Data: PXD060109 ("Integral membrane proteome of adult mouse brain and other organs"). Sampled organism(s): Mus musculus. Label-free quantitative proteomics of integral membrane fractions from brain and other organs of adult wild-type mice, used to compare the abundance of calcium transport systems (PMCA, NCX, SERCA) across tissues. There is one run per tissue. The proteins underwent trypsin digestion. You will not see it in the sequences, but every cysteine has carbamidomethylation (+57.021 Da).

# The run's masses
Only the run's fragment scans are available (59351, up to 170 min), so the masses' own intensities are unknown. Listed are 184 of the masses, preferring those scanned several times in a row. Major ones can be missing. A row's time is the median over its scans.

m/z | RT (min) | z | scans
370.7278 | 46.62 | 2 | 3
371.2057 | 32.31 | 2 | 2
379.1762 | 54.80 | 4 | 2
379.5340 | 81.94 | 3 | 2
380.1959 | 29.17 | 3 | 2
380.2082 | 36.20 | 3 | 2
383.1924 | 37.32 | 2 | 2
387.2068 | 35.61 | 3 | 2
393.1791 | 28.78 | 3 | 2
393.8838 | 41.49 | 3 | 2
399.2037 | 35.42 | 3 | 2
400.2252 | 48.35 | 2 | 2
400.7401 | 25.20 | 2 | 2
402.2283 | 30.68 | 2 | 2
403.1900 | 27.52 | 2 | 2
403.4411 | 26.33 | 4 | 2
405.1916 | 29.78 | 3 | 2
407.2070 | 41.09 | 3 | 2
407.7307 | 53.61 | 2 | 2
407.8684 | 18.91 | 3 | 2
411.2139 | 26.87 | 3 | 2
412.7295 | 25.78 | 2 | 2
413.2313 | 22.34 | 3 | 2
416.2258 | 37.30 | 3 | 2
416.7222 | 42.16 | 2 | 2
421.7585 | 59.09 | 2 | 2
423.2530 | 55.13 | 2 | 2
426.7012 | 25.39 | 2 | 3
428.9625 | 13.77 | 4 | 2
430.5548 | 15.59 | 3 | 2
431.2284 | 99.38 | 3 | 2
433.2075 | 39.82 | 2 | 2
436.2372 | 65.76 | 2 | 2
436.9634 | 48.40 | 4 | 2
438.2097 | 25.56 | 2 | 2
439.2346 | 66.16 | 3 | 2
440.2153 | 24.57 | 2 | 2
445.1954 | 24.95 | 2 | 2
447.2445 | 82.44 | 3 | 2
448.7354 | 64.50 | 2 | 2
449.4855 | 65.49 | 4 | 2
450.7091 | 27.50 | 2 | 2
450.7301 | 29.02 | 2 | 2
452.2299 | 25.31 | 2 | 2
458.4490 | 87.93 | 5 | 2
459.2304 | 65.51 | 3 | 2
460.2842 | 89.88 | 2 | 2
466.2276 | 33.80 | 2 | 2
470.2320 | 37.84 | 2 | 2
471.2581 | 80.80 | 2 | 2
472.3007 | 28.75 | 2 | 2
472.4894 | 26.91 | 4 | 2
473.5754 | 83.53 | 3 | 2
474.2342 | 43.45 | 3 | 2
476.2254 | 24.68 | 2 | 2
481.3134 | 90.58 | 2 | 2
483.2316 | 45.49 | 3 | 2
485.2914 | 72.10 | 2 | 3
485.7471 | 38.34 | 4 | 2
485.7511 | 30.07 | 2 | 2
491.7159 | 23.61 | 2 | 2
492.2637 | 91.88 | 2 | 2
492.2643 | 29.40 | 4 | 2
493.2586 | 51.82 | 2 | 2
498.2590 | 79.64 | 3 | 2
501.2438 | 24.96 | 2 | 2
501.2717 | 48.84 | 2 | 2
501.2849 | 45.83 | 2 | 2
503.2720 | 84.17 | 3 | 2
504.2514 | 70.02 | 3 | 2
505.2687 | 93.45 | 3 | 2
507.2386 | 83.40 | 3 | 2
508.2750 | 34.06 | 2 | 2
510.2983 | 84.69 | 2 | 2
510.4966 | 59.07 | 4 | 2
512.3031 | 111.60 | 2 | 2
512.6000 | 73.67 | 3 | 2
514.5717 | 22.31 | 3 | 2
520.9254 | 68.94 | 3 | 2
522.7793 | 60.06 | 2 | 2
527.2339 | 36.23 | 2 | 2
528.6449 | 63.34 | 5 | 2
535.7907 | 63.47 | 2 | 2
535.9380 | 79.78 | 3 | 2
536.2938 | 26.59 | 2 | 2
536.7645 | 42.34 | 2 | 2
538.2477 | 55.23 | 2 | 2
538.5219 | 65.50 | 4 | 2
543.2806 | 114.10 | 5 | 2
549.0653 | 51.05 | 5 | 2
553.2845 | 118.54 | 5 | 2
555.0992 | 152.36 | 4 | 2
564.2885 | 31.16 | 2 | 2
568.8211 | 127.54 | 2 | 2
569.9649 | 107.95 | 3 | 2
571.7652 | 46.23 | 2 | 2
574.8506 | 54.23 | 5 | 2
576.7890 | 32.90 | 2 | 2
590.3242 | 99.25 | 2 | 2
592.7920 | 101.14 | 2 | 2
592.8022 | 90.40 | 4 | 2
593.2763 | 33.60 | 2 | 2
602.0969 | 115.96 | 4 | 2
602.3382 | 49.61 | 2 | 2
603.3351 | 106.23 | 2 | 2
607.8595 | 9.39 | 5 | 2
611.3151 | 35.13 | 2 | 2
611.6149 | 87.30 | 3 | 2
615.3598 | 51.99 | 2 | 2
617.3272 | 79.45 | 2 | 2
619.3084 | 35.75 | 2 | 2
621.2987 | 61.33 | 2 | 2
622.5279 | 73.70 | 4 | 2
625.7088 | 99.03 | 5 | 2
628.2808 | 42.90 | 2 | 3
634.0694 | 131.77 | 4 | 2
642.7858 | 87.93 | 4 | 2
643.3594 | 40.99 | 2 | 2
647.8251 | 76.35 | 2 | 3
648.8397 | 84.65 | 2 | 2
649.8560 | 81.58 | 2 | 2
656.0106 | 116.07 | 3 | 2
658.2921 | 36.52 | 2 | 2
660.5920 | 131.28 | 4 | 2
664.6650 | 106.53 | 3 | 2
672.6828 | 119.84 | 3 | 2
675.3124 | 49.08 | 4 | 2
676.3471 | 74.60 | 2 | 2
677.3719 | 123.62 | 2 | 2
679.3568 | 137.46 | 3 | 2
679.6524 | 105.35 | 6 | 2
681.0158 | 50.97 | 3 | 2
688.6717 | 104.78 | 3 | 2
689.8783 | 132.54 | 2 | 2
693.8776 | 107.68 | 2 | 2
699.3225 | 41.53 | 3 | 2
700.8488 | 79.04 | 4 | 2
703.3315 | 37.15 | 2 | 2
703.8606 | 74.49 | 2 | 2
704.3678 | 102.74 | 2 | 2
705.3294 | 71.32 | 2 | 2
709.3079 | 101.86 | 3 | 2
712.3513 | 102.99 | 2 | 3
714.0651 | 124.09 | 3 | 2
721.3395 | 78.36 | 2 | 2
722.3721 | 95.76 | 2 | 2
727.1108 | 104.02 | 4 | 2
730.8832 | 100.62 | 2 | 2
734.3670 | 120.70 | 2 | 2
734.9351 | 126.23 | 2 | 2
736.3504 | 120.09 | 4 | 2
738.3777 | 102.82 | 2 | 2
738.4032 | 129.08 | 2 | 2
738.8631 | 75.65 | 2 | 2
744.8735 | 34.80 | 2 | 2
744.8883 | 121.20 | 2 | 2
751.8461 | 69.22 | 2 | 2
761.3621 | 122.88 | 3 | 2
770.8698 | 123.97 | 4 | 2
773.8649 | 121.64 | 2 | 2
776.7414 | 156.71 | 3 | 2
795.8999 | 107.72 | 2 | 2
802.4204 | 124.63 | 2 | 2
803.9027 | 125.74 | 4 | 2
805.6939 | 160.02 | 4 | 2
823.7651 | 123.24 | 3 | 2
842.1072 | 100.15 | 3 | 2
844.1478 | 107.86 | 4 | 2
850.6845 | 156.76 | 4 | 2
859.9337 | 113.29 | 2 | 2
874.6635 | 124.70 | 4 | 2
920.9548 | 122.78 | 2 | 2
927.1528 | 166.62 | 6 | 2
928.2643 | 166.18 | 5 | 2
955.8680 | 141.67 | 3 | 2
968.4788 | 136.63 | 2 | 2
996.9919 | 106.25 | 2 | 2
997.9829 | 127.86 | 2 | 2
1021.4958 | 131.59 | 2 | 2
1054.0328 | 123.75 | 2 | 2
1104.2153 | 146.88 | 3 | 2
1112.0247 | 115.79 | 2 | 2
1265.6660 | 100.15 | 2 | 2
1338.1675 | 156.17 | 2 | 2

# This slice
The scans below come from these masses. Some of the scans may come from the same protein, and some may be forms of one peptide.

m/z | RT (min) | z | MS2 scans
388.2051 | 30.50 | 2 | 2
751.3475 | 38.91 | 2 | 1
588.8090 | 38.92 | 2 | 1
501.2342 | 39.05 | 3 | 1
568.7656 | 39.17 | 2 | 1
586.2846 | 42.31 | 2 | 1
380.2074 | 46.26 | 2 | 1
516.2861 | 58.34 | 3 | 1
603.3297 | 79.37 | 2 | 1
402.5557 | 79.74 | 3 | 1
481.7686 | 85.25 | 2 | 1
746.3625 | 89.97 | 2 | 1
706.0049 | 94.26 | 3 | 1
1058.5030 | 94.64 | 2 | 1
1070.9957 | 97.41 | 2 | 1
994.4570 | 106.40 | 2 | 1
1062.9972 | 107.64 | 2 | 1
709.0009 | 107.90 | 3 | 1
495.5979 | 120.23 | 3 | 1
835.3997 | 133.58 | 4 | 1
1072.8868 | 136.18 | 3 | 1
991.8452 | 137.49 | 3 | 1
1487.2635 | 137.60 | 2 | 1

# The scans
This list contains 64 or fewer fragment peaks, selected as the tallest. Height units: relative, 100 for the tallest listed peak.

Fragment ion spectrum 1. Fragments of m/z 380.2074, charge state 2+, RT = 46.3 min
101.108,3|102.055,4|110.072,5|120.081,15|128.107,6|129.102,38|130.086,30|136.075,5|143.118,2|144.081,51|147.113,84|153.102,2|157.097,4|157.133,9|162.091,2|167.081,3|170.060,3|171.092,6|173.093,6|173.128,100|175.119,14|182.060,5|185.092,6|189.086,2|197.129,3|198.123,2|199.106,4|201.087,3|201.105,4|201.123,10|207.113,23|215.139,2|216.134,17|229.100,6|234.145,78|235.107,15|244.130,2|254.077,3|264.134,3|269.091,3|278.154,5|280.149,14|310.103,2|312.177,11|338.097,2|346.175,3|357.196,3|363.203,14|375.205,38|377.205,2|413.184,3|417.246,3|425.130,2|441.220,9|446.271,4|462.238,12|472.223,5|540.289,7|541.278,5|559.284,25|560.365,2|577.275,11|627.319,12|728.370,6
Identified fragments:
  101.108 imm K
  129.102 y1-H2O+
  130.086 y1-NH3+
  147.113 y1+
  157.097 internal PS-CO
  167.081 internal PS-H2O
  173.128 a2+
  185.092 internal PS
  201.105 internal PM-CO
  201.123 b2+
  229.100 internal PM
  278.154 y2+
  280.149 y5++
  357.196 y3-H2O+
  375.205 y3+
  413.184 internal PSPM
  462.238 y4+
  541.278 y5-H2O+
Putative peptide: SIPSPMK
Match confidence: 98%

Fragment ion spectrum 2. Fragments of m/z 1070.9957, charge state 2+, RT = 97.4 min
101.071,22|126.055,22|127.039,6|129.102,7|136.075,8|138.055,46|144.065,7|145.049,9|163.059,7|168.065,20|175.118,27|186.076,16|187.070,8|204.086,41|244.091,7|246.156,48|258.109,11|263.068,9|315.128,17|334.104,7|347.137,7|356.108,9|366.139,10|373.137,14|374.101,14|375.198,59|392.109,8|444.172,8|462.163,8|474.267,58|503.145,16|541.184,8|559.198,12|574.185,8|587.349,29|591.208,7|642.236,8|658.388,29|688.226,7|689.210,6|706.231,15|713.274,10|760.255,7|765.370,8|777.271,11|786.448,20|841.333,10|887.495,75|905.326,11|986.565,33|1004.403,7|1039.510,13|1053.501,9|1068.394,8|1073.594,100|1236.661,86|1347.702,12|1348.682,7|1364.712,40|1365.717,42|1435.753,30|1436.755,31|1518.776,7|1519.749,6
Identified fragments:
  101.071 imm Q
  136.075 imm Y
  175.118 y1+
  187.070 b2+
  244.091 internal DQ
  246.156 y2+
  258.109 internal QE
  263.068 internal DM[+15.9949]
  315.128 b3+
  334.104 internal DM[+15.9949]A
  347.137 internal M[+15.9949]AQ
  373.137 internal DQE
  374.101 internal EDM[+15.9949]-H2O
  375.198 y3+
  392.109 internal EDM[+15.9949]
  444.172 b4+
  462.163 internal DM[+15.9949]AQ
  474.267 y4+
  541.184 b5-H2O+
  559.198 b5+
  587.349 y5+
  642.236 b6-CH4SO+
  658.388 y6+
  688.226 b6-H2O+
  689.210 b6-NH3+
  706.231 b6+
  713.274 b7-CH4SO+
  777.271 b7+
  786.448 y7+
  841.333 b8-CH4SO+
  887.495 y8+
  905.326 b8+
  986.565 y9+
  1068.394 b9+
  1073.594 y10+
  1236.661 y11+
  1364.712 y12+
  1365.717 y12+ isotope
  1435.753 y13+
  1436.755 y13+ isotope
Putative peptide: ADQEDM[+15.9949]AQYSVTQAIVEAR
Match confidence: 99%

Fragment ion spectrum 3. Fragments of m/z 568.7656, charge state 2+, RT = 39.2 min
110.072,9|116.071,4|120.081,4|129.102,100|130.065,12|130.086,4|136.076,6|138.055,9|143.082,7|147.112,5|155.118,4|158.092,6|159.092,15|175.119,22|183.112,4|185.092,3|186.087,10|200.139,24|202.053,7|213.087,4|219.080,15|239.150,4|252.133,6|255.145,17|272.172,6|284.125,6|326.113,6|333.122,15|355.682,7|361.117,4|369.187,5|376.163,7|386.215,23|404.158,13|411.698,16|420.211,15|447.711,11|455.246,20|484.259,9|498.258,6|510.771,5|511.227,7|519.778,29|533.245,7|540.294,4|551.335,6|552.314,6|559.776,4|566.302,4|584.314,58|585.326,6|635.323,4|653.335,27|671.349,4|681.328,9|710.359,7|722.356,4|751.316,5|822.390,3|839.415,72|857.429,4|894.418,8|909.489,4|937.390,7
Identified fragments:
  158.092 y1-NH3+
  159.092 imm W
  175.119 y1+
  183.112 b2-NH3+
  200.139 b2+
  369.187 b3-NH3+
  376.163 b6++
  386.215 b3+
  420.211 y7-H3PO4++
  455.246 b4-H3PO4+
  484.259 y8-H3PO4++
  519.778 prec-H3PO4++
  533.245 y8++
  566.302 y5-H2O+
  584.314 y5+
  653.335 b6-H3PO4+
  751.316 b6+
  839.415 y7-H3PO4+
  937.390 y7+
Putative peptide: AKWS[+79.9663]PTPNR
Match confidence: 95%

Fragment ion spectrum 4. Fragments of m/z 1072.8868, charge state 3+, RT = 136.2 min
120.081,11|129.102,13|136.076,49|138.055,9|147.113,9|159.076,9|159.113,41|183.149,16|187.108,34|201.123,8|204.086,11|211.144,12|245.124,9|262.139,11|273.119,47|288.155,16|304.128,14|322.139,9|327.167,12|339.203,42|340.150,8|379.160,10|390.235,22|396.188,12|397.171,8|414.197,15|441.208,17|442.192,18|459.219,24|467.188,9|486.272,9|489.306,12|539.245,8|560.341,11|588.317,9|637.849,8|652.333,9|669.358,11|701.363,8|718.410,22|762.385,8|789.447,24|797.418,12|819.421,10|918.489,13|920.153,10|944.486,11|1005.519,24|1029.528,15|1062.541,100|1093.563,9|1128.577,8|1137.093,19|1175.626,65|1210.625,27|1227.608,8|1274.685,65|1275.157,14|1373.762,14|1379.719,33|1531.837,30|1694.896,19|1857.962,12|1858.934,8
Identified fragments:
  120.081 imm F
  129.102 y1-H2O+
  136.076 imm Y
  147.113 y1+
  159.076 internal TG
  159.113 a2+
  183.149 internal PL-CO
  187.108 b2+
  201.123 internal VT
  211.144 internal PL
  262.139 y2+
  273.119 internal TGN
  288.155 b3+
  304.128 internal YGT-H2O
  322.139 internal YGT
  327.167 b4-H2O+
  339.203 internal PLQ
  390.235 y3+
  441.208 b5-H2O+
  442.192 b5-NH3+
  459.219 b5+
  486.272 internal PLQF
  489.306 y4+
  539.245 b6-NH3+
  560.341 y5+
  588.317 y12++
  637.849 y13++
  652.333 b7-NH3+
  669.358 b7+
  701.363 internal PLQFSQ
  718.410 y7+
  789.447 y8+
  797.418 b8+
  918.489 y9+
  944.486 b9+
  1005.519 y10+
  1062.541 y11+
  1093.563 y21++
  1128.577 y22-NH3++
  1137.093 y22++
  1175.626 y12+
  1210.625 y23++
  1274.685 y13+
  1373.762 y14+
  1379.719 y26++
  1531.837 y16+
  1694.896 y17+
  1857.962 y18+
Putative peptide: SVTGNPLQFSQSLYYGTVVLGSEAGTAVKDK
Match confidence: 99%

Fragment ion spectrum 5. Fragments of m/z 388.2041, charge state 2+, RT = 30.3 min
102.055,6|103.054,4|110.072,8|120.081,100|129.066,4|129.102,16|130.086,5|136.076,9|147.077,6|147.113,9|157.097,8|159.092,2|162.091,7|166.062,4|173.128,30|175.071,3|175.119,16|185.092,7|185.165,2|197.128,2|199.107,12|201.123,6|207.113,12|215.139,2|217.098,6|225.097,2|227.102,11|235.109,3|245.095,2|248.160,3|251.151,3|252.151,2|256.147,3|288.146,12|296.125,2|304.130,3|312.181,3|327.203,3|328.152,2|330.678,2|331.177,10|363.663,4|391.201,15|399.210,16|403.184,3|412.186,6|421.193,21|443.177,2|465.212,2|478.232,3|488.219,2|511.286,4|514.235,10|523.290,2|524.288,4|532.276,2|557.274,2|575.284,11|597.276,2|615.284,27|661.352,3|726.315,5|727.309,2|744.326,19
Compared with scan 1, this peptide measures about 15.99 Da heavier. Recurring here: that scan's b2+ and y1+. Moved by the same mass, divided by the ion's charge: that scan's y3+ to 391.201, y4+ to 478.232, y5++ to 288.146.
Identified fragments:
  129.102 y1-H2O+
  130.086 y1-NH3+
  147.113 y1+
  173.128 a2+
  201.123 b2+
  256.147 y5-CH4SO++
  288.146 y5++
  327.203 y3-CH4SO+
  391.201 y3+
  478.232 y4+
  511.286 y5-CH4SO+
  557.274 y5-H2O+
  575.284 y5+
Putative peptide: SIPSPM[+15.9949]K
Match confidence: 98%
Looks chimeric with: FSSPETDSHR [z=3] - y1+ 175.119, b2+ 235.109, y3+ 399.210, y4+ 514.235, y5+ 615.284, y6+ 744.326

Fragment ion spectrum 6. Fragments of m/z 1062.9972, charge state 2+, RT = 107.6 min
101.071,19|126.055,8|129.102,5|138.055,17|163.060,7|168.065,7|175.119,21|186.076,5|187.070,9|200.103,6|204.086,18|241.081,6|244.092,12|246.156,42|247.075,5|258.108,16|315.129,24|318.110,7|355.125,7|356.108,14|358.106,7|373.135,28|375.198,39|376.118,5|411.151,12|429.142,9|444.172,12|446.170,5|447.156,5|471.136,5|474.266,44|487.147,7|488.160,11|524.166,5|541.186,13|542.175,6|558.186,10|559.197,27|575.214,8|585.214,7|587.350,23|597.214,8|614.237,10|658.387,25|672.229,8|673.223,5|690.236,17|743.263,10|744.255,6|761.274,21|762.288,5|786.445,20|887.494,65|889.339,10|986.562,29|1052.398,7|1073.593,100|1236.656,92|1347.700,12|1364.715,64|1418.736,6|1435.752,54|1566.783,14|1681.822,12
Relative to scan 2, this peptide measures about 16.00 Da lighter. The peaks in common include that scan's y6+, y7+, y8+, y9+, y10+, y11+, y12+ and y13+. Moved by the same mass: scan 2's b6+ to 690.236, b7+ to 761.274, b8+ to 889.339, b9+ to 1052.398.
Identified fragments:
  101.071 imm Q
  175.119 y1+
  187.070 b2+
  200.103 internal AQ
  244.092 internal DQ
  246.156 y2+
  247.075 internal DM
  258.108 internal QE
  315.129 b3+
  318.110 internal DMA
  355.125 internal DQE-H2O
  358.106 internal EDM-H2O
  373.135 internal DQE
  375.198 y3+
  376.118 internal EDM
  444.172 b4+
  446.170 internal DMAQ
  447.156 internal EDMA
  474.266 y4+
  488.160 internal DQED
  541.186 b5-H2O+
  542.175 b5-NH3+
  559.197 b5+
  587.350 y5+
  658.387 y6+
  672.229 b6-H2O+
  690.236 b6+
  743.263 b7-H2O+
  744.255 b7-NH3+
  761.274 b7+
  786.445 y7+
  887.494 y8+
  889.339 b8+
  986.562 y9+
  1052.398 b9+
  1073.593 y10+
  1236.656 y11+
  1347.700 y12-NH3+
  1364.715 y12+
  1418.736 y13-NH3+
  1435.752 y13+
  1566.783 y14+
  1681.822 y15+
Putative peptide: ADQEDMAQYSVTQAIVEAR
Match confidence: 99%

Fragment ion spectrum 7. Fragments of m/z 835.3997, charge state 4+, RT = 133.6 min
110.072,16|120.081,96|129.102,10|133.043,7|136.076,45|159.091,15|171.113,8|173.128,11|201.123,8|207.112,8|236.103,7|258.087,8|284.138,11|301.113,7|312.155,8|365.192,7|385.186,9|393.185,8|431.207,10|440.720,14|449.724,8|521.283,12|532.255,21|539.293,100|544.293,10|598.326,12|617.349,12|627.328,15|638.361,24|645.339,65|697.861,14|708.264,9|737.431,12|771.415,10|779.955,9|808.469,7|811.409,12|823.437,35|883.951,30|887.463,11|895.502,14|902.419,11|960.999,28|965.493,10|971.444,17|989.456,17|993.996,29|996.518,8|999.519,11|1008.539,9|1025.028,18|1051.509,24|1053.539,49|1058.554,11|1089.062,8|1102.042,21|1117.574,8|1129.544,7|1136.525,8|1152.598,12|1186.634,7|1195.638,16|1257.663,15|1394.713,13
Identified fragments:
  110.072 imm H
  120.081 imm F
  129.102 y1-H2O+
  133.043 imm C(cam)
  136.076 imm Y
  159.091 imm W
  171.113 a2+
  284.138 internal PW
  385.186 b3+
  393.185 internal PTGH
  431.207 internal PWF
  521.283 y5-H2O+
  532.255 b4+
  539.293 y5+
  544.293 internal PWFL
  617.349 a5+
  627.328 b5-H2O+
  638.361 y6+
  645.339 b5+
  697.861 y13++
  708.264 internal PCSFTD
  737.431 y7+
  808.469 y8+
  883.951 y16++
  895.502 y9+
  902.419 b7+
  965.493 y17++
  971.444 b8-H2O+
  989.456 b8+
  993.996 y18++
  1051.509 y19++
  1058.554 y10+
  1102.042 y20++
  1136.525 b9+
  1186.634 y11+
  1257.663 y12+
  1394.713 y13+
Putative peptide: TPWFLPCSFTDGYVCIHAQYSAVVPTGHK
Match confidence: 99%

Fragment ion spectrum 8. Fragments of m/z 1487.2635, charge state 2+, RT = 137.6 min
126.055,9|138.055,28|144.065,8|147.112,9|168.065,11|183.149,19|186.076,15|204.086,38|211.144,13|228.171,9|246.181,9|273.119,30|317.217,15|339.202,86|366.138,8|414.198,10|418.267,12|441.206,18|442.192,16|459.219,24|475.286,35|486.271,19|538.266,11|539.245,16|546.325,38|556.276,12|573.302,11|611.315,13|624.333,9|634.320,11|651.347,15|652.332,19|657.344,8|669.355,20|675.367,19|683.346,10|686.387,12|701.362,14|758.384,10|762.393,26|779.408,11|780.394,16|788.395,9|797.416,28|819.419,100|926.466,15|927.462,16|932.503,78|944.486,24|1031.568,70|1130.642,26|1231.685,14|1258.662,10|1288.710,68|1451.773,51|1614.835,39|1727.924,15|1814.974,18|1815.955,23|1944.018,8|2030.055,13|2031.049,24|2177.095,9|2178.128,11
Compared with scan 4, this peptide measures about 243.13 Da lighter. Shared peaks include that scan's b5+, b7+, b8+, b9+ and y1+. Moved by the same mass: scan 4's y4+ to 246.181 (y2+ here), y5+ to 317.217 (y3+ here), y7+ to 475.286 (y5+ here), y8+ to 546.325 (y6+ here), y9+ to 675.367 (y7+ here).
Identified fragments:
  147.112 y1+
  183.149 internal PL-CO
  211.144 internal PL
  228.171 y2-H2O+
  246.181 y2+
  273.119 internal TGN
  317.217 y3+
  339.202 internal PLQ
  418.267 y4+
  441.206 b5-H2O+
  442.192 b5-NH3+
  459.219 b5+
  475.286 y5+
  486.271 internal PLQF
  538.266 b6-H2O+
  539.245 b6-NH3+
  546.325 y6+
  556.276 b6+
  573.302 internal PLQFS
  651.347 b7-H2O+
  652.332 b7-NH3+
  669.355 b7+
  675.367 y7+
  701.362 internal PLQFSQ
  762.393 y8+
  779.408 b8-H2O+
  780.394 b8-NH3+
  797.416 b8+
  819.419 y9+
  926.466 b9-H2O+
  927.462 b9-NH3+
  932.503 y10+
  944.486 b9+
  1031.568 y11+
  1130.642 y12+
  1231.685 y13+
  1288.710 y14+
  1451.773 y15+
  1614.835 y16+
  1727.924 y17+
  2030.055 y20+
  2031.049 y20+ isotope
  2177.095 y21+
Putative peptide: SVTGNPLQFSQSLYYGTVVLGSEAGTAVK
Match confidence: 99%

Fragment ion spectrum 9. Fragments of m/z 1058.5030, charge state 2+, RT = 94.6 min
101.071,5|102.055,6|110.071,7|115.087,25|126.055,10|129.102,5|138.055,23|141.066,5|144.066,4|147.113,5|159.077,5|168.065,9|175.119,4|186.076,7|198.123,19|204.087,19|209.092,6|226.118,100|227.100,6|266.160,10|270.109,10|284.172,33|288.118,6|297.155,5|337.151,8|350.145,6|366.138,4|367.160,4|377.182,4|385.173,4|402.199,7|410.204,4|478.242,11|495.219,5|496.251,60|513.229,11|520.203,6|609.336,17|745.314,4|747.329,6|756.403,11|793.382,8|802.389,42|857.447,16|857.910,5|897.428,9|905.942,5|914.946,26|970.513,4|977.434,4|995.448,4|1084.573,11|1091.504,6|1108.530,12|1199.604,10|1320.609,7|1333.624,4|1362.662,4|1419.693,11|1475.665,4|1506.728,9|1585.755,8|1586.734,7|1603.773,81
Identified fragments:
  101.071 imm Q
  102.055 imm E
  110.071 imm H
  129.102 y1-H2O+
  141.066 b2-H2O+
  147.113 y1+
  159.077 b2+
  198.123 internal PQ-CO
  209.092 internal EP-H2O
  226.118 internal PQ
  227.100 internal EP
  266.160 y2-H2O+
  270.109 b3-H2O+
  284.172 y2+
  288.118 b3+
  350.145 internal PDH
  367.160 b4-H2O+
  385.173 b4+
  410.204 internal PQPS
  478.242 y4-H2O+
  495.219 b5-H2O+
  496.251 y4+
  513.229 b5+
  520.203 internal PSGYD
  609.336 y5+
  756.403 y6+
  793.382 y14-H2O++
  802.389 y14++
  857.447 y7+
  857.910 y15-NH3++
  905.942 y16-H2O++
  914.946 y16++
  1084.573 y9+
  1199.604 y10+
  1362.662 y11+
  1419.693 y12+
  1506.728 y13+
  1585.755 y14-H2O+
  1586.734 y14-NH3+
  1603.773 y14+
Putative peptide: ASEPQPSGYDNLTFLPDHK
Match confidence: 99%

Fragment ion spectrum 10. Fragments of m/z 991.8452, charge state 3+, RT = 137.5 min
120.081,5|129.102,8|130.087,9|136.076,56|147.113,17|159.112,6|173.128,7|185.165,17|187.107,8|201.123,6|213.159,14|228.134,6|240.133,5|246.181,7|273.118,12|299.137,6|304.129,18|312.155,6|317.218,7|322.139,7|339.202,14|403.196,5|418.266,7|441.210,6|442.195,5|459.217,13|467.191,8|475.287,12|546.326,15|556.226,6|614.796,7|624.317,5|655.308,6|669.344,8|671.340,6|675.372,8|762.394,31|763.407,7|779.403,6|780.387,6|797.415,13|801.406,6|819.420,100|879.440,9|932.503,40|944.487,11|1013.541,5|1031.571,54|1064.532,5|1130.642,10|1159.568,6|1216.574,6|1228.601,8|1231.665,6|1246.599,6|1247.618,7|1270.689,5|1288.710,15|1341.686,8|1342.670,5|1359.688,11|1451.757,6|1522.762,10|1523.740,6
Same neutral mass as scan 8, in a different charge state and at about the same time. Recurring here: scan 8's y6+, y7+, y8+, y9+, y10+, y11+, y12+ and y14+.
Identified fragments:
  120.081 imm F
  129.102 y1-H2O+
  130.087 y1-NH3+
  136.076 imm Y
  147.113 y1+
  159.112 y3++
  185.165 internal VL-CO
  187.107 b2+
  201.123 y4-NH3++
  213.159 internal VL
  246.181 y2+
  273.118 internal TGN
  304.129 internal YGT-H2O
  317.218 y3+
  322.139 internal YGT
  339.202 internal PLQ
  418.266 y4+
  441.210 b5-H2O+
  442.195 b5-NH3+
  459.217 b5+
  475.287 y5+
  546.326 y6+
  675.372 y7+
  762.394 y8+
  779.403 b8-H2O+
  780.387 b8-NH3+
  797.415 b8+
  801.406 y9-H2O+
  819.420 y9+
  932.503 y10+
  944.487 b9+
  1031.571 y11+
  1130.642 y12+
  1159.568 b11+
  1228.601 b12-H2O+
  1246.599 b12+
  1270.689 y14-H2O+
  1288.710 y14+
  1341.686 b13-H2O+
  1342.670 b13-NH3+
  1359.688 b13+
  1522.762 b14+
Putative peptide: SVTGNPLQFSQSLYYGTVVLGSEAGTAVK
Match confidence: 99%

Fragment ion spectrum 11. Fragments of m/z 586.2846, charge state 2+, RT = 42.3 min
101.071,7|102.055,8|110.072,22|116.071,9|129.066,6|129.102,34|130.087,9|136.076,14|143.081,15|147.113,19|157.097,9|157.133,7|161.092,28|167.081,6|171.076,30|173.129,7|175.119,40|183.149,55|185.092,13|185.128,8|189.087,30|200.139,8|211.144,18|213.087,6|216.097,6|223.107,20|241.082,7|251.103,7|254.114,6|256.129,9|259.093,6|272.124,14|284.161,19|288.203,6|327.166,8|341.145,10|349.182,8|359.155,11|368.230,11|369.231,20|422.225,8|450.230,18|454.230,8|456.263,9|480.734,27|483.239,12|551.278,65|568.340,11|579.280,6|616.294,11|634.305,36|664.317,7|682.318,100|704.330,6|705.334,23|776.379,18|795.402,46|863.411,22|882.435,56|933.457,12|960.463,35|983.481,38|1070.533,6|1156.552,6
Identified fragments:
  161.092 a2+
  171.076 b2-H2O+
  175.119 y1+
  189.087 b2+
  272.124 b3-H2O+
  349.182 y3+
  359.155 b4-H2O+
  450.230 y4+
  483.239 y9-H2O++
  551.278 y5+
  682.318 y6+
  704.330 b7-H2O+
  795.402 y7+
  882.435 y8+
  983.481 y9+
Putative peptide: TSTSLMTTSSR
Match confidence: 99%

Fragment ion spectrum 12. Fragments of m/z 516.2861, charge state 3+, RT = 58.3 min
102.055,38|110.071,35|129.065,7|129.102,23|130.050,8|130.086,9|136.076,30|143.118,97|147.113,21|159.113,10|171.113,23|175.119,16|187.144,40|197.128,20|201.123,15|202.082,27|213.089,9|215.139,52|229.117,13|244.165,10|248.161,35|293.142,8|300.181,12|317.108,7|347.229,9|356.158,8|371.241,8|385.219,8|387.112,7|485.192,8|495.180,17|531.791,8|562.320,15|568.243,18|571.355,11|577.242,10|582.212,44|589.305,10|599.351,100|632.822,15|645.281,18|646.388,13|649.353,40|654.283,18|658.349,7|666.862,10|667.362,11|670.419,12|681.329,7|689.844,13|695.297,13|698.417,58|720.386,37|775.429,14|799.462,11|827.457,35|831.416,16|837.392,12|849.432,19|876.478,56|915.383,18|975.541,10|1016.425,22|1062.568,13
Identified fragments:
  102.055 imm E
  129.102 y1-H2O+
  130.086 y1-NH3+
  147.113 y1+
  187.144 a2+
  197.128 b2-H2O+
  201.123 internal TV
  202.082 internal SN
  215.139 b2+
  229.117 internal VE
  248.161 y2+
  300.181 b5++
  347.229 y3+
  371.241 b3+
  385.219 internal RVE
  562.320 y5+
  571.355 a5+
  599.351 b5+
  649.353 y6+
  658.349 y12-NH3++
  666.862 y12++
  667.362 y12++ isotope
  698.417 b6+
  720.386 y7+
  799.462 a7+
  827.457 b7+
  831.416 y8-H2O+
  849.432 y8+
Putative peptide: TIRVEVEASNTVTK
Match confidence: 99%
Looks chimeric with: ELPGHTGYLSCCR [z=3] - y1+ 175.119, y3+ 495.180, y4+ 582.212, y5+ 695.297, y7+ 915.383, y8+ 1016.425

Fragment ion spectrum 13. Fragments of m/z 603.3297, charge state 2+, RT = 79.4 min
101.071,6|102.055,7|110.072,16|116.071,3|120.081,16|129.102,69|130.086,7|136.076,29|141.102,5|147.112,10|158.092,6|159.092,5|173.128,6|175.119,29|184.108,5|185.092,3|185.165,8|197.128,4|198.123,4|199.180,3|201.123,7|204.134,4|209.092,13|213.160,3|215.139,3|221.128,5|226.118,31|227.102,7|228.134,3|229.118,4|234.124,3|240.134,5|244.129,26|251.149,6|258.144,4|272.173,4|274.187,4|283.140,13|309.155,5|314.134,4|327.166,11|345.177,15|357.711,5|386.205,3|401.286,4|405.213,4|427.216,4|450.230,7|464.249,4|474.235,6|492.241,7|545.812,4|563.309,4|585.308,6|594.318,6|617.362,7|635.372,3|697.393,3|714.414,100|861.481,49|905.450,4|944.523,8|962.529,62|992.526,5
Identified fragments:
  102.055 imm E
  120.081 imm F
  158.092 y1-NH3+
  175.119 y1+
  185.092 internal PS
  226.118 b2-H2O+
  227.102 b2-NH3+
  244.129 b2+
  314.134 internal PSE
  327.166 b3-H2O+
  345.177 b3+
  357.711 y6++
  401.286 y3+
  427.216 internal PSEI
  464.249 a4+
  474.235 b4-H2O+
  492.241 b4+
  545.812 y9++
  594.318 prec-H2O++
  617.362 y5+
  697.393 y6-NH3+
  714.414 y6+
  861.481 y7+
  944.523 y8-H2O+
  962.529 y8+
Putative peptide: DKTFPSEILR
Match confidence: 99%

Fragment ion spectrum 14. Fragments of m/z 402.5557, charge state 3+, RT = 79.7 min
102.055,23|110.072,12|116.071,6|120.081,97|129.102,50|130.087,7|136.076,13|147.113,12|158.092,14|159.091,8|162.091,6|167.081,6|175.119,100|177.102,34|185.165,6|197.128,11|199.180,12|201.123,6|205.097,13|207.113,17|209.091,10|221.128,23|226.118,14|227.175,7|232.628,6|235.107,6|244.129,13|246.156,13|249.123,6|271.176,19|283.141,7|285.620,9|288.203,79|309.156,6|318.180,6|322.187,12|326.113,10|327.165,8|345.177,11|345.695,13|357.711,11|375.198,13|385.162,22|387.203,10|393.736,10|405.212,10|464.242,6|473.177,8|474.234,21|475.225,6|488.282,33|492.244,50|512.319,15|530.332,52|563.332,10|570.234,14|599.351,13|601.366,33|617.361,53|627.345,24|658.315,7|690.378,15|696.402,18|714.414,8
Same neutral mass as scan 13, at another charge and at about the same time. The peaks in common include that scan's b2+, b3+, b4+, y1+, y5+, y6+ and y6++.
Identified fragments:
  102.055 imm E
  120.081 imm F
  158.092 y1-NH3+
  175.119 y1+
  199.180 internal IL-CO
  221.128 internal TF-CO
  226.118 b2-H2O+
  227.175 internal IL
  244.129 b2+
  249.123 internal TF
  271.176 y2-NH3+
  288.203 y2+
  327.165 b3-H2O+
  345.177 b3+
  357.711 y6++
  474.234 b4-H2O+
  492.244 b4+
  512.319 y4-H2O+
  530.332 y4+
  599.351 y5-H2O+
  617.361 y5+
  658.315 b6-H2O+
  696.402 y6-H2O+
  714.414 y6+
Putative peptide: DKTFPSEILR
Match confidence: 99%

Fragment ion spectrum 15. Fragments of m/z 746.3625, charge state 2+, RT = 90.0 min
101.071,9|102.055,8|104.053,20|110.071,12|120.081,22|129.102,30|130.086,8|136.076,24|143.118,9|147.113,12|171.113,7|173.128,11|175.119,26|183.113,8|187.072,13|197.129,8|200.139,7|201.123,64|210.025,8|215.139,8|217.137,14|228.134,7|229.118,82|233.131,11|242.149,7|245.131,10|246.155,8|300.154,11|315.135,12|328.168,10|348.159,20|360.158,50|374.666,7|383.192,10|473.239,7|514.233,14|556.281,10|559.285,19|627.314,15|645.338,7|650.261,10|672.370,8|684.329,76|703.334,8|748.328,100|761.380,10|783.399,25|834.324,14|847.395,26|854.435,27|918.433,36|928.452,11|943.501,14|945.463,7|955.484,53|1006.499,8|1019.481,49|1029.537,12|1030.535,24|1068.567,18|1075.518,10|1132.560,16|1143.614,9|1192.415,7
Identified fragments:
  102.055 imm E
  104.053 imm M
  143.118 internal AV-CO
  171.113 internal AV
  175.119 y1+
  197.129 internal VP
  201.123 a2+
  215.139 internal LT
  217.137 internal IM-CO
  229.118 b2+
  245.131 internal IM
  246.155 y2+
  360.158 b3+
  374.666 y6++
  473.239 b4+
  556.281 b5-H2O+
  627.314 b6-H2O+
  684.329 y6-CH4SO+
  748.328 y6+
  783.399 y7-CH4SO+
  847.395 y7+
  854.435 y8-CH4SO+
  918.433 y8+
  955.484 y9-CH4SO+
  1019.481 y9+
  1068.567 y10-CH4SO+
  1132.560 y10+
Putative peptide: DIMLTAVPM[+15.9949]EEAR
Match confidence: 99%

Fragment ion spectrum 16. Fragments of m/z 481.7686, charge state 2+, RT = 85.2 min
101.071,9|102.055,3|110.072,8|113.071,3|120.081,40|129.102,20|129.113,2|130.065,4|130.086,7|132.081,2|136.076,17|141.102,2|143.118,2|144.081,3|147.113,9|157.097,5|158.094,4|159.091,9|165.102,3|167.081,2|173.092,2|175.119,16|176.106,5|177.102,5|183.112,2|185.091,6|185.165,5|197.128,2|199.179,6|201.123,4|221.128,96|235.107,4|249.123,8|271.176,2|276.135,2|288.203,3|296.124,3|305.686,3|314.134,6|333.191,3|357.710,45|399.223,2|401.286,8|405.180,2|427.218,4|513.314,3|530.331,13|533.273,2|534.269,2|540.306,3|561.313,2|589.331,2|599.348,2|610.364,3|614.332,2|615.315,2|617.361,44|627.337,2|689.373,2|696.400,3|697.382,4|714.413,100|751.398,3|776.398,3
Compared with scan 13, this peptide measures about 243.12 Da lighter. Shared peaks include scan 13's y1+, y3+, y5+, y6+ and y6++. Moved by the same mass: that scan's b4+ to 249.123 (b2+ here).
Identified fragments:
  102.055 imm E
  120.081 imm F
  129.113 imm R
  157.097 internal PS-CO
  158.094 y1-NH3+
  167.081 internal PS-H2O
  175.119 y1+
  185.091 internal PS
  221.128 a2+
  249.123 b2+
  271.176 y2-NH3+
  288.203 y2+
  296.124 internal PSE-H2O
  314.134 internal PSE
  357.710 y6++
  401.286 y3+
  427.218 internal PSEI
  530.331 y4+
  599.348 y5-H2O+
  617.361 y5+
  696.400 y6-H2O+
  697.382 y6-NH3+
  714.413 y6+
Putative peptide: TFPSEILR
Match confidence: 99%

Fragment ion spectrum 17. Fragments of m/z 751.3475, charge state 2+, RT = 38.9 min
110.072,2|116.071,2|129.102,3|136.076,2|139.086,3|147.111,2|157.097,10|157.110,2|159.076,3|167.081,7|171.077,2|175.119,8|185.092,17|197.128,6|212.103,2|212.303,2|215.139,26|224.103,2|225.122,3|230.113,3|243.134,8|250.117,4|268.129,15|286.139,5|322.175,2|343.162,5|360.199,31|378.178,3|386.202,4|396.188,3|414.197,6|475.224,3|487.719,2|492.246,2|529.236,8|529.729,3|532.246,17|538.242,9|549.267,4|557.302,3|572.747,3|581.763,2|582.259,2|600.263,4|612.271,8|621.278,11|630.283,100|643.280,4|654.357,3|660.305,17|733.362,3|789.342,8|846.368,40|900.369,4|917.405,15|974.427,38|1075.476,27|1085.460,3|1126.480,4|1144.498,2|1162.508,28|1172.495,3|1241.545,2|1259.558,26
Identified fragments:
  157.097 internal PS-CO
  157.110 y1-H2O+
  159.076 internal TG
  167.081 internal PS-H2O
  175.119 y1+
  185.092 internal PS
  212.103 internal TGA-H2O
  215.139 a2+
  225.122 b2-H2O+
  230.113 internal TGA
  243.134 b2+
  268.129 internal PST-H2O
  286.139 internal PST
  322.175 b3-H2O+
  343.162 internal PSTG
  360.199 y3+
  414.197 internal PSTGA
  475.224 y4+
  487.719 y10++
  529.236 y11-H2O++
  529.729 y11-NH3++
  532.246 y5+
  538.242 y11++
  572.747 y12-H2O++
  621.278 y13-H2O++
  630.283 y13++
  643.280 y6-NH3+
  660.305 y6+
  789.342 y7+
  846.368 y8+
  917.405 y9+
  974.427 y10+
  1075.476 y11+
  1144.498 y12-H2O+
  1162.508 y12+
  1241.545 y13-H2O+
  1259.558 y13+
Putative peptide: ELPSTGAGEQGDGQR
Match confidence: 99%

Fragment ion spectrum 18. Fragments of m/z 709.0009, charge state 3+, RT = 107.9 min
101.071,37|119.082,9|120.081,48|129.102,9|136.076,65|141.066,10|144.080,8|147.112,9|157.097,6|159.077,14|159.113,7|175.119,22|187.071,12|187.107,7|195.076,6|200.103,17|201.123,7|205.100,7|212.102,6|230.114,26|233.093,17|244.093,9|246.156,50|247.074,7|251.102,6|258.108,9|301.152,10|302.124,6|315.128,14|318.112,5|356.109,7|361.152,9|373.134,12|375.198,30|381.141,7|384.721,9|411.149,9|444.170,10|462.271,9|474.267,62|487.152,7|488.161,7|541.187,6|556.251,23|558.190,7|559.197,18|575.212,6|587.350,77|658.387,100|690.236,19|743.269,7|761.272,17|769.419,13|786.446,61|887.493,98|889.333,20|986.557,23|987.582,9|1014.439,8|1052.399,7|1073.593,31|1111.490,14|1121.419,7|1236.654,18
The same neutral mass as scan 6, at another charge and at about the same time. The peaks in common include that scan's y4+, y5+, y6+, y7+, y8+, y9+, y10+ and y11+.
Identified fragments:
  101.071 imm Q
  136.076 imm Y
  159.077 a2+
  159.113 internal SV-CO
  175.119 y1+
  187.071 b2+
  187.107 internal SV
  200.103 internal AQ
  201.123 internal VT
  212.102 internal TQ-H2O
  230.114 internal TQ
  233.093 internal YS-H2O
  244.093 internal DQ
  246.156 y2+
  247.074 internal DM
  251.102 internal YS
  258.108 internal QE
  301.152 internal TQA
  315.128 b3+
  318.112 internal DMA
  373.134 internal DQE
  375.198 y3+
  384.721 y7-H2O++
  444.170 b4+
  474.267 y4+
  488.161 internal DQED
  541.187 b5-H2O+
  559.197 b5+
  587.350 y5+
  658.387 y6+
  690.236 b6+
  743.269 b7-H2O+
  761.272 b7+
  769.419 y7-NH3+
  786.446 y7+
  887.493 y8+
  889.333 b8+
  986.557 y9+
  1052.399 b9+
  1073.593 y10+
  1121.419 b10-H2O+
  1236.654 y11+
Putative peptide: ADQEDMAQYSVTQAIVEAR
Match confidence: 99%

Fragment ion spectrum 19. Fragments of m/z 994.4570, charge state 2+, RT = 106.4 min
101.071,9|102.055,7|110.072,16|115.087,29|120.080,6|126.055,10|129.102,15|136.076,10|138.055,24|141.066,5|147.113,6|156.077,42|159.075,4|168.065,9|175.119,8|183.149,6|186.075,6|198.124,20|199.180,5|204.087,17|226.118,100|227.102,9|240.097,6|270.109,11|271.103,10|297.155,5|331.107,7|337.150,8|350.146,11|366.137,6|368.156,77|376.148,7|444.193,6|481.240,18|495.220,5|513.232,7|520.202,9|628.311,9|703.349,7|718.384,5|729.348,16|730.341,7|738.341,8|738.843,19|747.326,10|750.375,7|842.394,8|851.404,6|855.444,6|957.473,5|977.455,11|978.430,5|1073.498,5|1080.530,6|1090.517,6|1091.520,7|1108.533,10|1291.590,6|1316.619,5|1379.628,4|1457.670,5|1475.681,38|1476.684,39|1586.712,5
Compared with scan 9, the neutral mass is about 128.09 Da lighter. Shared peaks include scan 9's b2+ and b5+. Moved by the same mass: scan 9's y2+ to 156.077 (y1+ here), y4+ to 368.156 (y3+ here), y5+ to 481.240 (y4+ here), y6+ to 628.311 (y5+ here), y7+ to 729.348 (y6+ here).
Identified fragments:
  101.071 imm Q
  102.055 imm E
  110.072 imm H
  120.080 imm F
  136.076 imm Y
  141.066 b2-H2O+
  156.077 y1+
  159.075 b2+
  270.109 b3-H2O+
  271.103 y2+
  350.146 y3-H2O+
  368.156 y3+
  481.240 y4+
  495.220 b5-H2O+
  513.232 b5+
  520.202 internal PSGYD
  628.311 y5+
  729.348 y6+
  738.341 y13++
  842.394 y15-NH3++
  1291.590 y11+
  1457.670 y13-H2O+
  1475.681 y13+
  1476.684 y13+ isotope
  1586.712 y14-NH3+
Putative peptide: ASEPQPSGYDNLTFLPDH
Match confidence: 99%

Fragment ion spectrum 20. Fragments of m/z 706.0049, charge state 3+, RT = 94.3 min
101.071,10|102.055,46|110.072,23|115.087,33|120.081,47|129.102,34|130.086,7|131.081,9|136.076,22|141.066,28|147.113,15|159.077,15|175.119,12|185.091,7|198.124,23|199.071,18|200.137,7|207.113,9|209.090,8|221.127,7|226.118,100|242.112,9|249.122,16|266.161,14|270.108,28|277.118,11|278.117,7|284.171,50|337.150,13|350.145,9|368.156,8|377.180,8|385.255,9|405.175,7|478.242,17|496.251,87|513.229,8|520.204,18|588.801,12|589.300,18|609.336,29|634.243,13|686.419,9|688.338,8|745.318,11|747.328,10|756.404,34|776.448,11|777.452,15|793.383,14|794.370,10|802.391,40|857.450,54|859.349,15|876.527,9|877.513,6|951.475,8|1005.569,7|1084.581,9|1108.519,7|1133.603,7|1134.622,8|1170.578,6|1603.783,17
The same neutral mass as scan 9, at another charge and at about the same time. Recurring here: scan 9's y2+, y4+, y5+, y6+, y7+, y9+, y14+ and y14++.
Identified fragments:
  101.071 imm Q
  102.055 imm E
  110.072 imm H
  120.081 imm F
  129.102 y1-H2O+
  130.086 y1-NH3+
  131.081 a2+
  136.076 imm Y
  141.066 b2-H2O+
  147.113 y1+
  159.077 b2+
  185.091 internal PS
  198.124 internal PQ-CO
  221.127 internal TF-CO
  226.118 internal PQ
  242.112 internal PSG
  249.122 internal TF
  266.161 y2-H2O+
  270.108 b3-H2O+
  284.171 y2+
  350.145 internal PDH
  405.175 internal PSGY
  478.242 y4-H2O+
  496.251 y4+
  513.229 b5+
  520.204 internal PSGYD
  609.336 y5+
  634.243 internal PSGYDN
  756.404 y6+
  793.383 y14-H2O++
  802.391 y14++
  857.450 y7+
  1084.581 y9+
  1603.783 y14+
Putative peptide: ASEPQPSGYDNLTFLPDHK
Match confidence: 99%

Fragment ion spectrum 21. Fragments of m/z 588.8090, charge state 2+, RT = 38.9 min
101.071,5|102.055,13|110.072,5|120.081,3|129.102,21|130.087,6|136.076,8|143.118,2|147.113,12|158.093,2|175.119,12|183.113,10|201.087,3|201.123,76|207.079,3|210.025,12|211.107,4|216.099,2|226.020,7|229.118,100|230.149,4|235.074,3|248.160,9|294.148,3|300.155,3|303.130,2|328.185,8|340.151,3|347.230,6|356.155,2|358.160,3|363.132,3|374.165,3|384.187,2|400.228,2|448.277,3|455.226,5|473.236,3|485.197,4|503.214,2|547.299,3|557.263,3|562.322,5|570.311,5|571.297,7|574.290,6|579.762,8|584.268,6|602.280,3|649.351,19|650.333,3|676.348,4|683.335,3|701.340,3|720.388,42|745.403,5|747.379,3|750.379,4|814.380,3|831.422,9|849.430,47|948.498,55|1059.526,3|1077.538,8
Relative to scan 12, this peptide measures about 370.23 Da lighter. Shared peaks include scan 12's y1+, y2+, y3+, y5+, y6+, y7+ and y8+. Moved by the same mass: scan 12's b5+ to 229.118 (b2+ here), b6+ to 328.185 (b3+ here).
Identified fragments:
  102.055 imm E
  129.102 y1-H2O+
  130.087 y1-NH3+
  147.113 y1+
  201.087 internal EA
  201.123 a2+
  211.107 b2-H2O+
  216.099 internal NT
  229.118 b2+
  230.149 y2-H2O+
  248.160 y2+
  300.155 internal VEA
  303.130 internal SNT
  328.185 b3+
  340.151 internal EVE-H2O
  347.230 y3+
  358.160 internal EVE
  374.165 internal ASNT
  448.277 y4+
  562.322 y5+
  649.351 y6+
  720.388 y7+
  831.422 y8-H2O+
  849.430 y8+
  948.498 y9+
  1059.526 y10-H2O+
  1077.538 y10+
Putative peptide: VEVEASNTVTK
Match confidence: 99%

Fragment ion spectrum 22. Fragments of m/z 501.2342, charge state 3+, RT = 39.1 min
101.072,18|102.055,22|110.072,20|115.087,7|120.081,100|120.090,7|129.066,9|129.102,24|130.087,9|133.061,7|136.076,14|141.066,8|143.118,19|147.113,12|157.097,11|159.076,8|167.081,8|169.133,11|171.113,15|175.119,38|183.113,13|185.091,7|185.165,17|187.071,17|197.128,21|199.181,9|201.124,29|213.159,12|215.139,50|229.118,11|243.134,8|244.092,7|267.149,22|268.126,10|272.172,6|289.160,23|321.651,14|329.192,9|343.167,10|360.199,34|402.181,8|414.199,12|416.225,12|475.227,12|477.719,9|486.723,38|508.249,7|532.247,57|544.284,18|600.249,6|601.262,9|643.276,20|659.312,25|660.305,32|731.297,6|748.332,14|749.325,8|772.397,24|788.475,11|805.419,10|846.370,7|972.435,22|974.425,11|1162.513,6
The same neutral mass as scan 17, at another charge and at about the same time. Shared peaks include that scan's y1+, y3+, y4+, y5+, y6+, y8+, y10+ and y12+.
Identified fragments:
  101.072 imm Q
  102.055 a1+
  175.119 y1+
  215.139 a2+
  243.134 b2+
  321.651 y6-H2O++
  360.199 y3+
  414.199 internal PSTGA
  475.227 y4+
  532.247 y5+
  643.276 y6-NH3+
  660.305 y6+
  846.370 y8+
  974.425 y10+
  1162.513 y12+
Putative peptide: ELPSTGAGEQGDGQR
Match confidence: 99%

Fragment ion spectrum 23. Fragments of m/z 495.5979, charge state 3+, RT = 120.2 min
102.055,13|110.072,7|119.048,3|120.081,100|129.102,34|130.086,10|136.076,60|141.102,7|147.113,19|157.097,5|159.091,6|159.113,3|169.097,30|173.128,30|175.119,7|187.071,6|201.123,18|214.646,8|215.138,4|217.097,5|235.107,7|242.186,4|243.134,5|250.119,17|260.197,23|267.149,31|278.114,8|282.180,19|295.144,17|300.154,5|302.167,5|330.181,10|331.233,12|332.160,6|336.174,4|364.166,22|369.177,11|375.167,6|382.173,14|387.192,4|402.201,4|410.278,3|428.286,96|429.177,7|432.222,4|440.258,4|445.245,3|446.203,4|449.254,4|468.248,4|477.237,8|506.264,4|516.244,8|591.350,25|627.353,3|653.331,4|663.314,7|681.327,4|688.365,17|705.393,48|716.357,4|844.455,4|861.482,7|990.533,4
Identified fragments:
  102.055 imm E
  120.081 imm F
  129.102 y1-H2O+
  130.086 y1-NH3+
  136.076 imm Y
  141.102 internal PA-CO
  147.113 y1+
  157.097 internal GV
  169.097 internal PA
  173.128 internal SL-CO
  187.071 internal EG
  201.123 internal SL
  214.646 y4++
  215.138 internal LE-CO
  217.097 internal FS-H2O
  235.107 internal FS
  242.186 y2-H2O+
  243.134 internal LE
  250.119 internal NY-CO
  260.197 y2+
  267.149 a2+
  278.114 internal NY
  282.180 internal PAL
  295.144 b2+
  300.154 internal LEG
  331.233 y3+
  332.160 internal YPA
  364.166 b3-H2O+
  375.167 internal NYP
  382.173 b3+
  410.278 y4-H2O+
  428.286 y4+
  445.245 internal YPAL
  446.203 internal NYPA
  477.237 internal FSLE
  591.350 y5+
  653.331 a6+
  663.314 b6-H2O+
  681.327 b6+
  688.365 y6-NH3+
  705.393 y6+
  844.455 y8-NH3+
  861.482 y8+
  990.533 y9+
Putative peptide: FFSLEGVNYPALK
Match confidence: 99%

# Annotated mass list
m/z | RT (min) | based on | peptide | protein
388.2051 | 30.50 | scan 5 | SIPSPM[+15.9949]K | Cdhr5
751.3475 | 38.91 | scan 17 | ELPSTGAGEQGDGQR | a variant or close relative of Cdhr5
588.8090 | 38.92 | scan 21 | VEVEASNTVTK | Cdhr5
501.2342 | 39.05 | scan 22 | ELPSTGAGEQGDGQR | a variant or close relative of Cdhr5
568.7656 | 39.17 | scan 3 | AKWS[+79.9663]PTPNR | Cdhr5
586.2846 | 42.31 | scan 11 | TSTSLMTTSSR | Cdhr5
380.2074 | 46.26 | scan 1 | SIPSPMK | Cdhr5
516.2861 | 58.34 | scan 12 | TIRVEVEASNTVTK | Cdhr5
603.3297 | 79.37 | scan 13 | DKTFPSEILR | Cdhr5
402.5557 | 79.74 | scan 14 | DKTFPSEILR | Cdhr5
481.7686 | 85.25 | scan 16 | TFPSEILR | Cdhr5
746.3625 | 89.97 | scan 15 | DIMLTAVPM[+15.9949]EEAR | Cdhr5
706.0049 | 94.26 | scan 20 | ASEPQPSGYDNLTFLPDHK | Cdhr5
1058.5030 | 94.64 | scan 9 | ASEPQPSGYDNLTFLPDHK | Cdhr5
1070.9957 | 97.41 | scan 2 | ADQEDM[+15.9949]AQYSVTQAIVEAR | Cdhr5
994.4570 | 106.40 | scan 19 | ASEPQPSGYDNLTFLPDH | Cdhr5
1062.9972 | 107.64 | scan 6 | ADQEDMAQYSVTQAIVEAR | Cdhr5
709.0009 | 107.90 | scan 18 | ADQEDMAQYSVTQAIVEAR | Cdhr5
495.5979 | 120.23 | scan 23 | FFSLEGVNYPALK | Cdhr5
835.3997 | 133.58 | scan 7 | TPWFLPCSFTDGYVCIHAQYSAVVPTGHK | Cdhr5
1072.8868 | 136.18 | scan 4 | SVTGNPLQFSQSLYYGTVVLGSEAGTAVKDK | Cdhr5
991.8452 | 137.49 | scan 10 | SVTGNPLQFSQSLYYGTVVLGSEAGTAVK | Cdhr5
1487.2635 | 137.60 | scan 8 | SVTGNPLQFSQSLYYGTVVLGSEAGTAVK | Cdhr5

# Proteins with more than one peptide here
- Scans 1, 2, 3, 4, 5, 6, 7, 8, 9, 10, 11, 12, 13, 14, 15, 16, 17, 18, 19, 20, 21, 22 and 23: 16 peptides of Cadherin-related family member 5 (Cdhr5, Q8VHF2) or of its close relatives.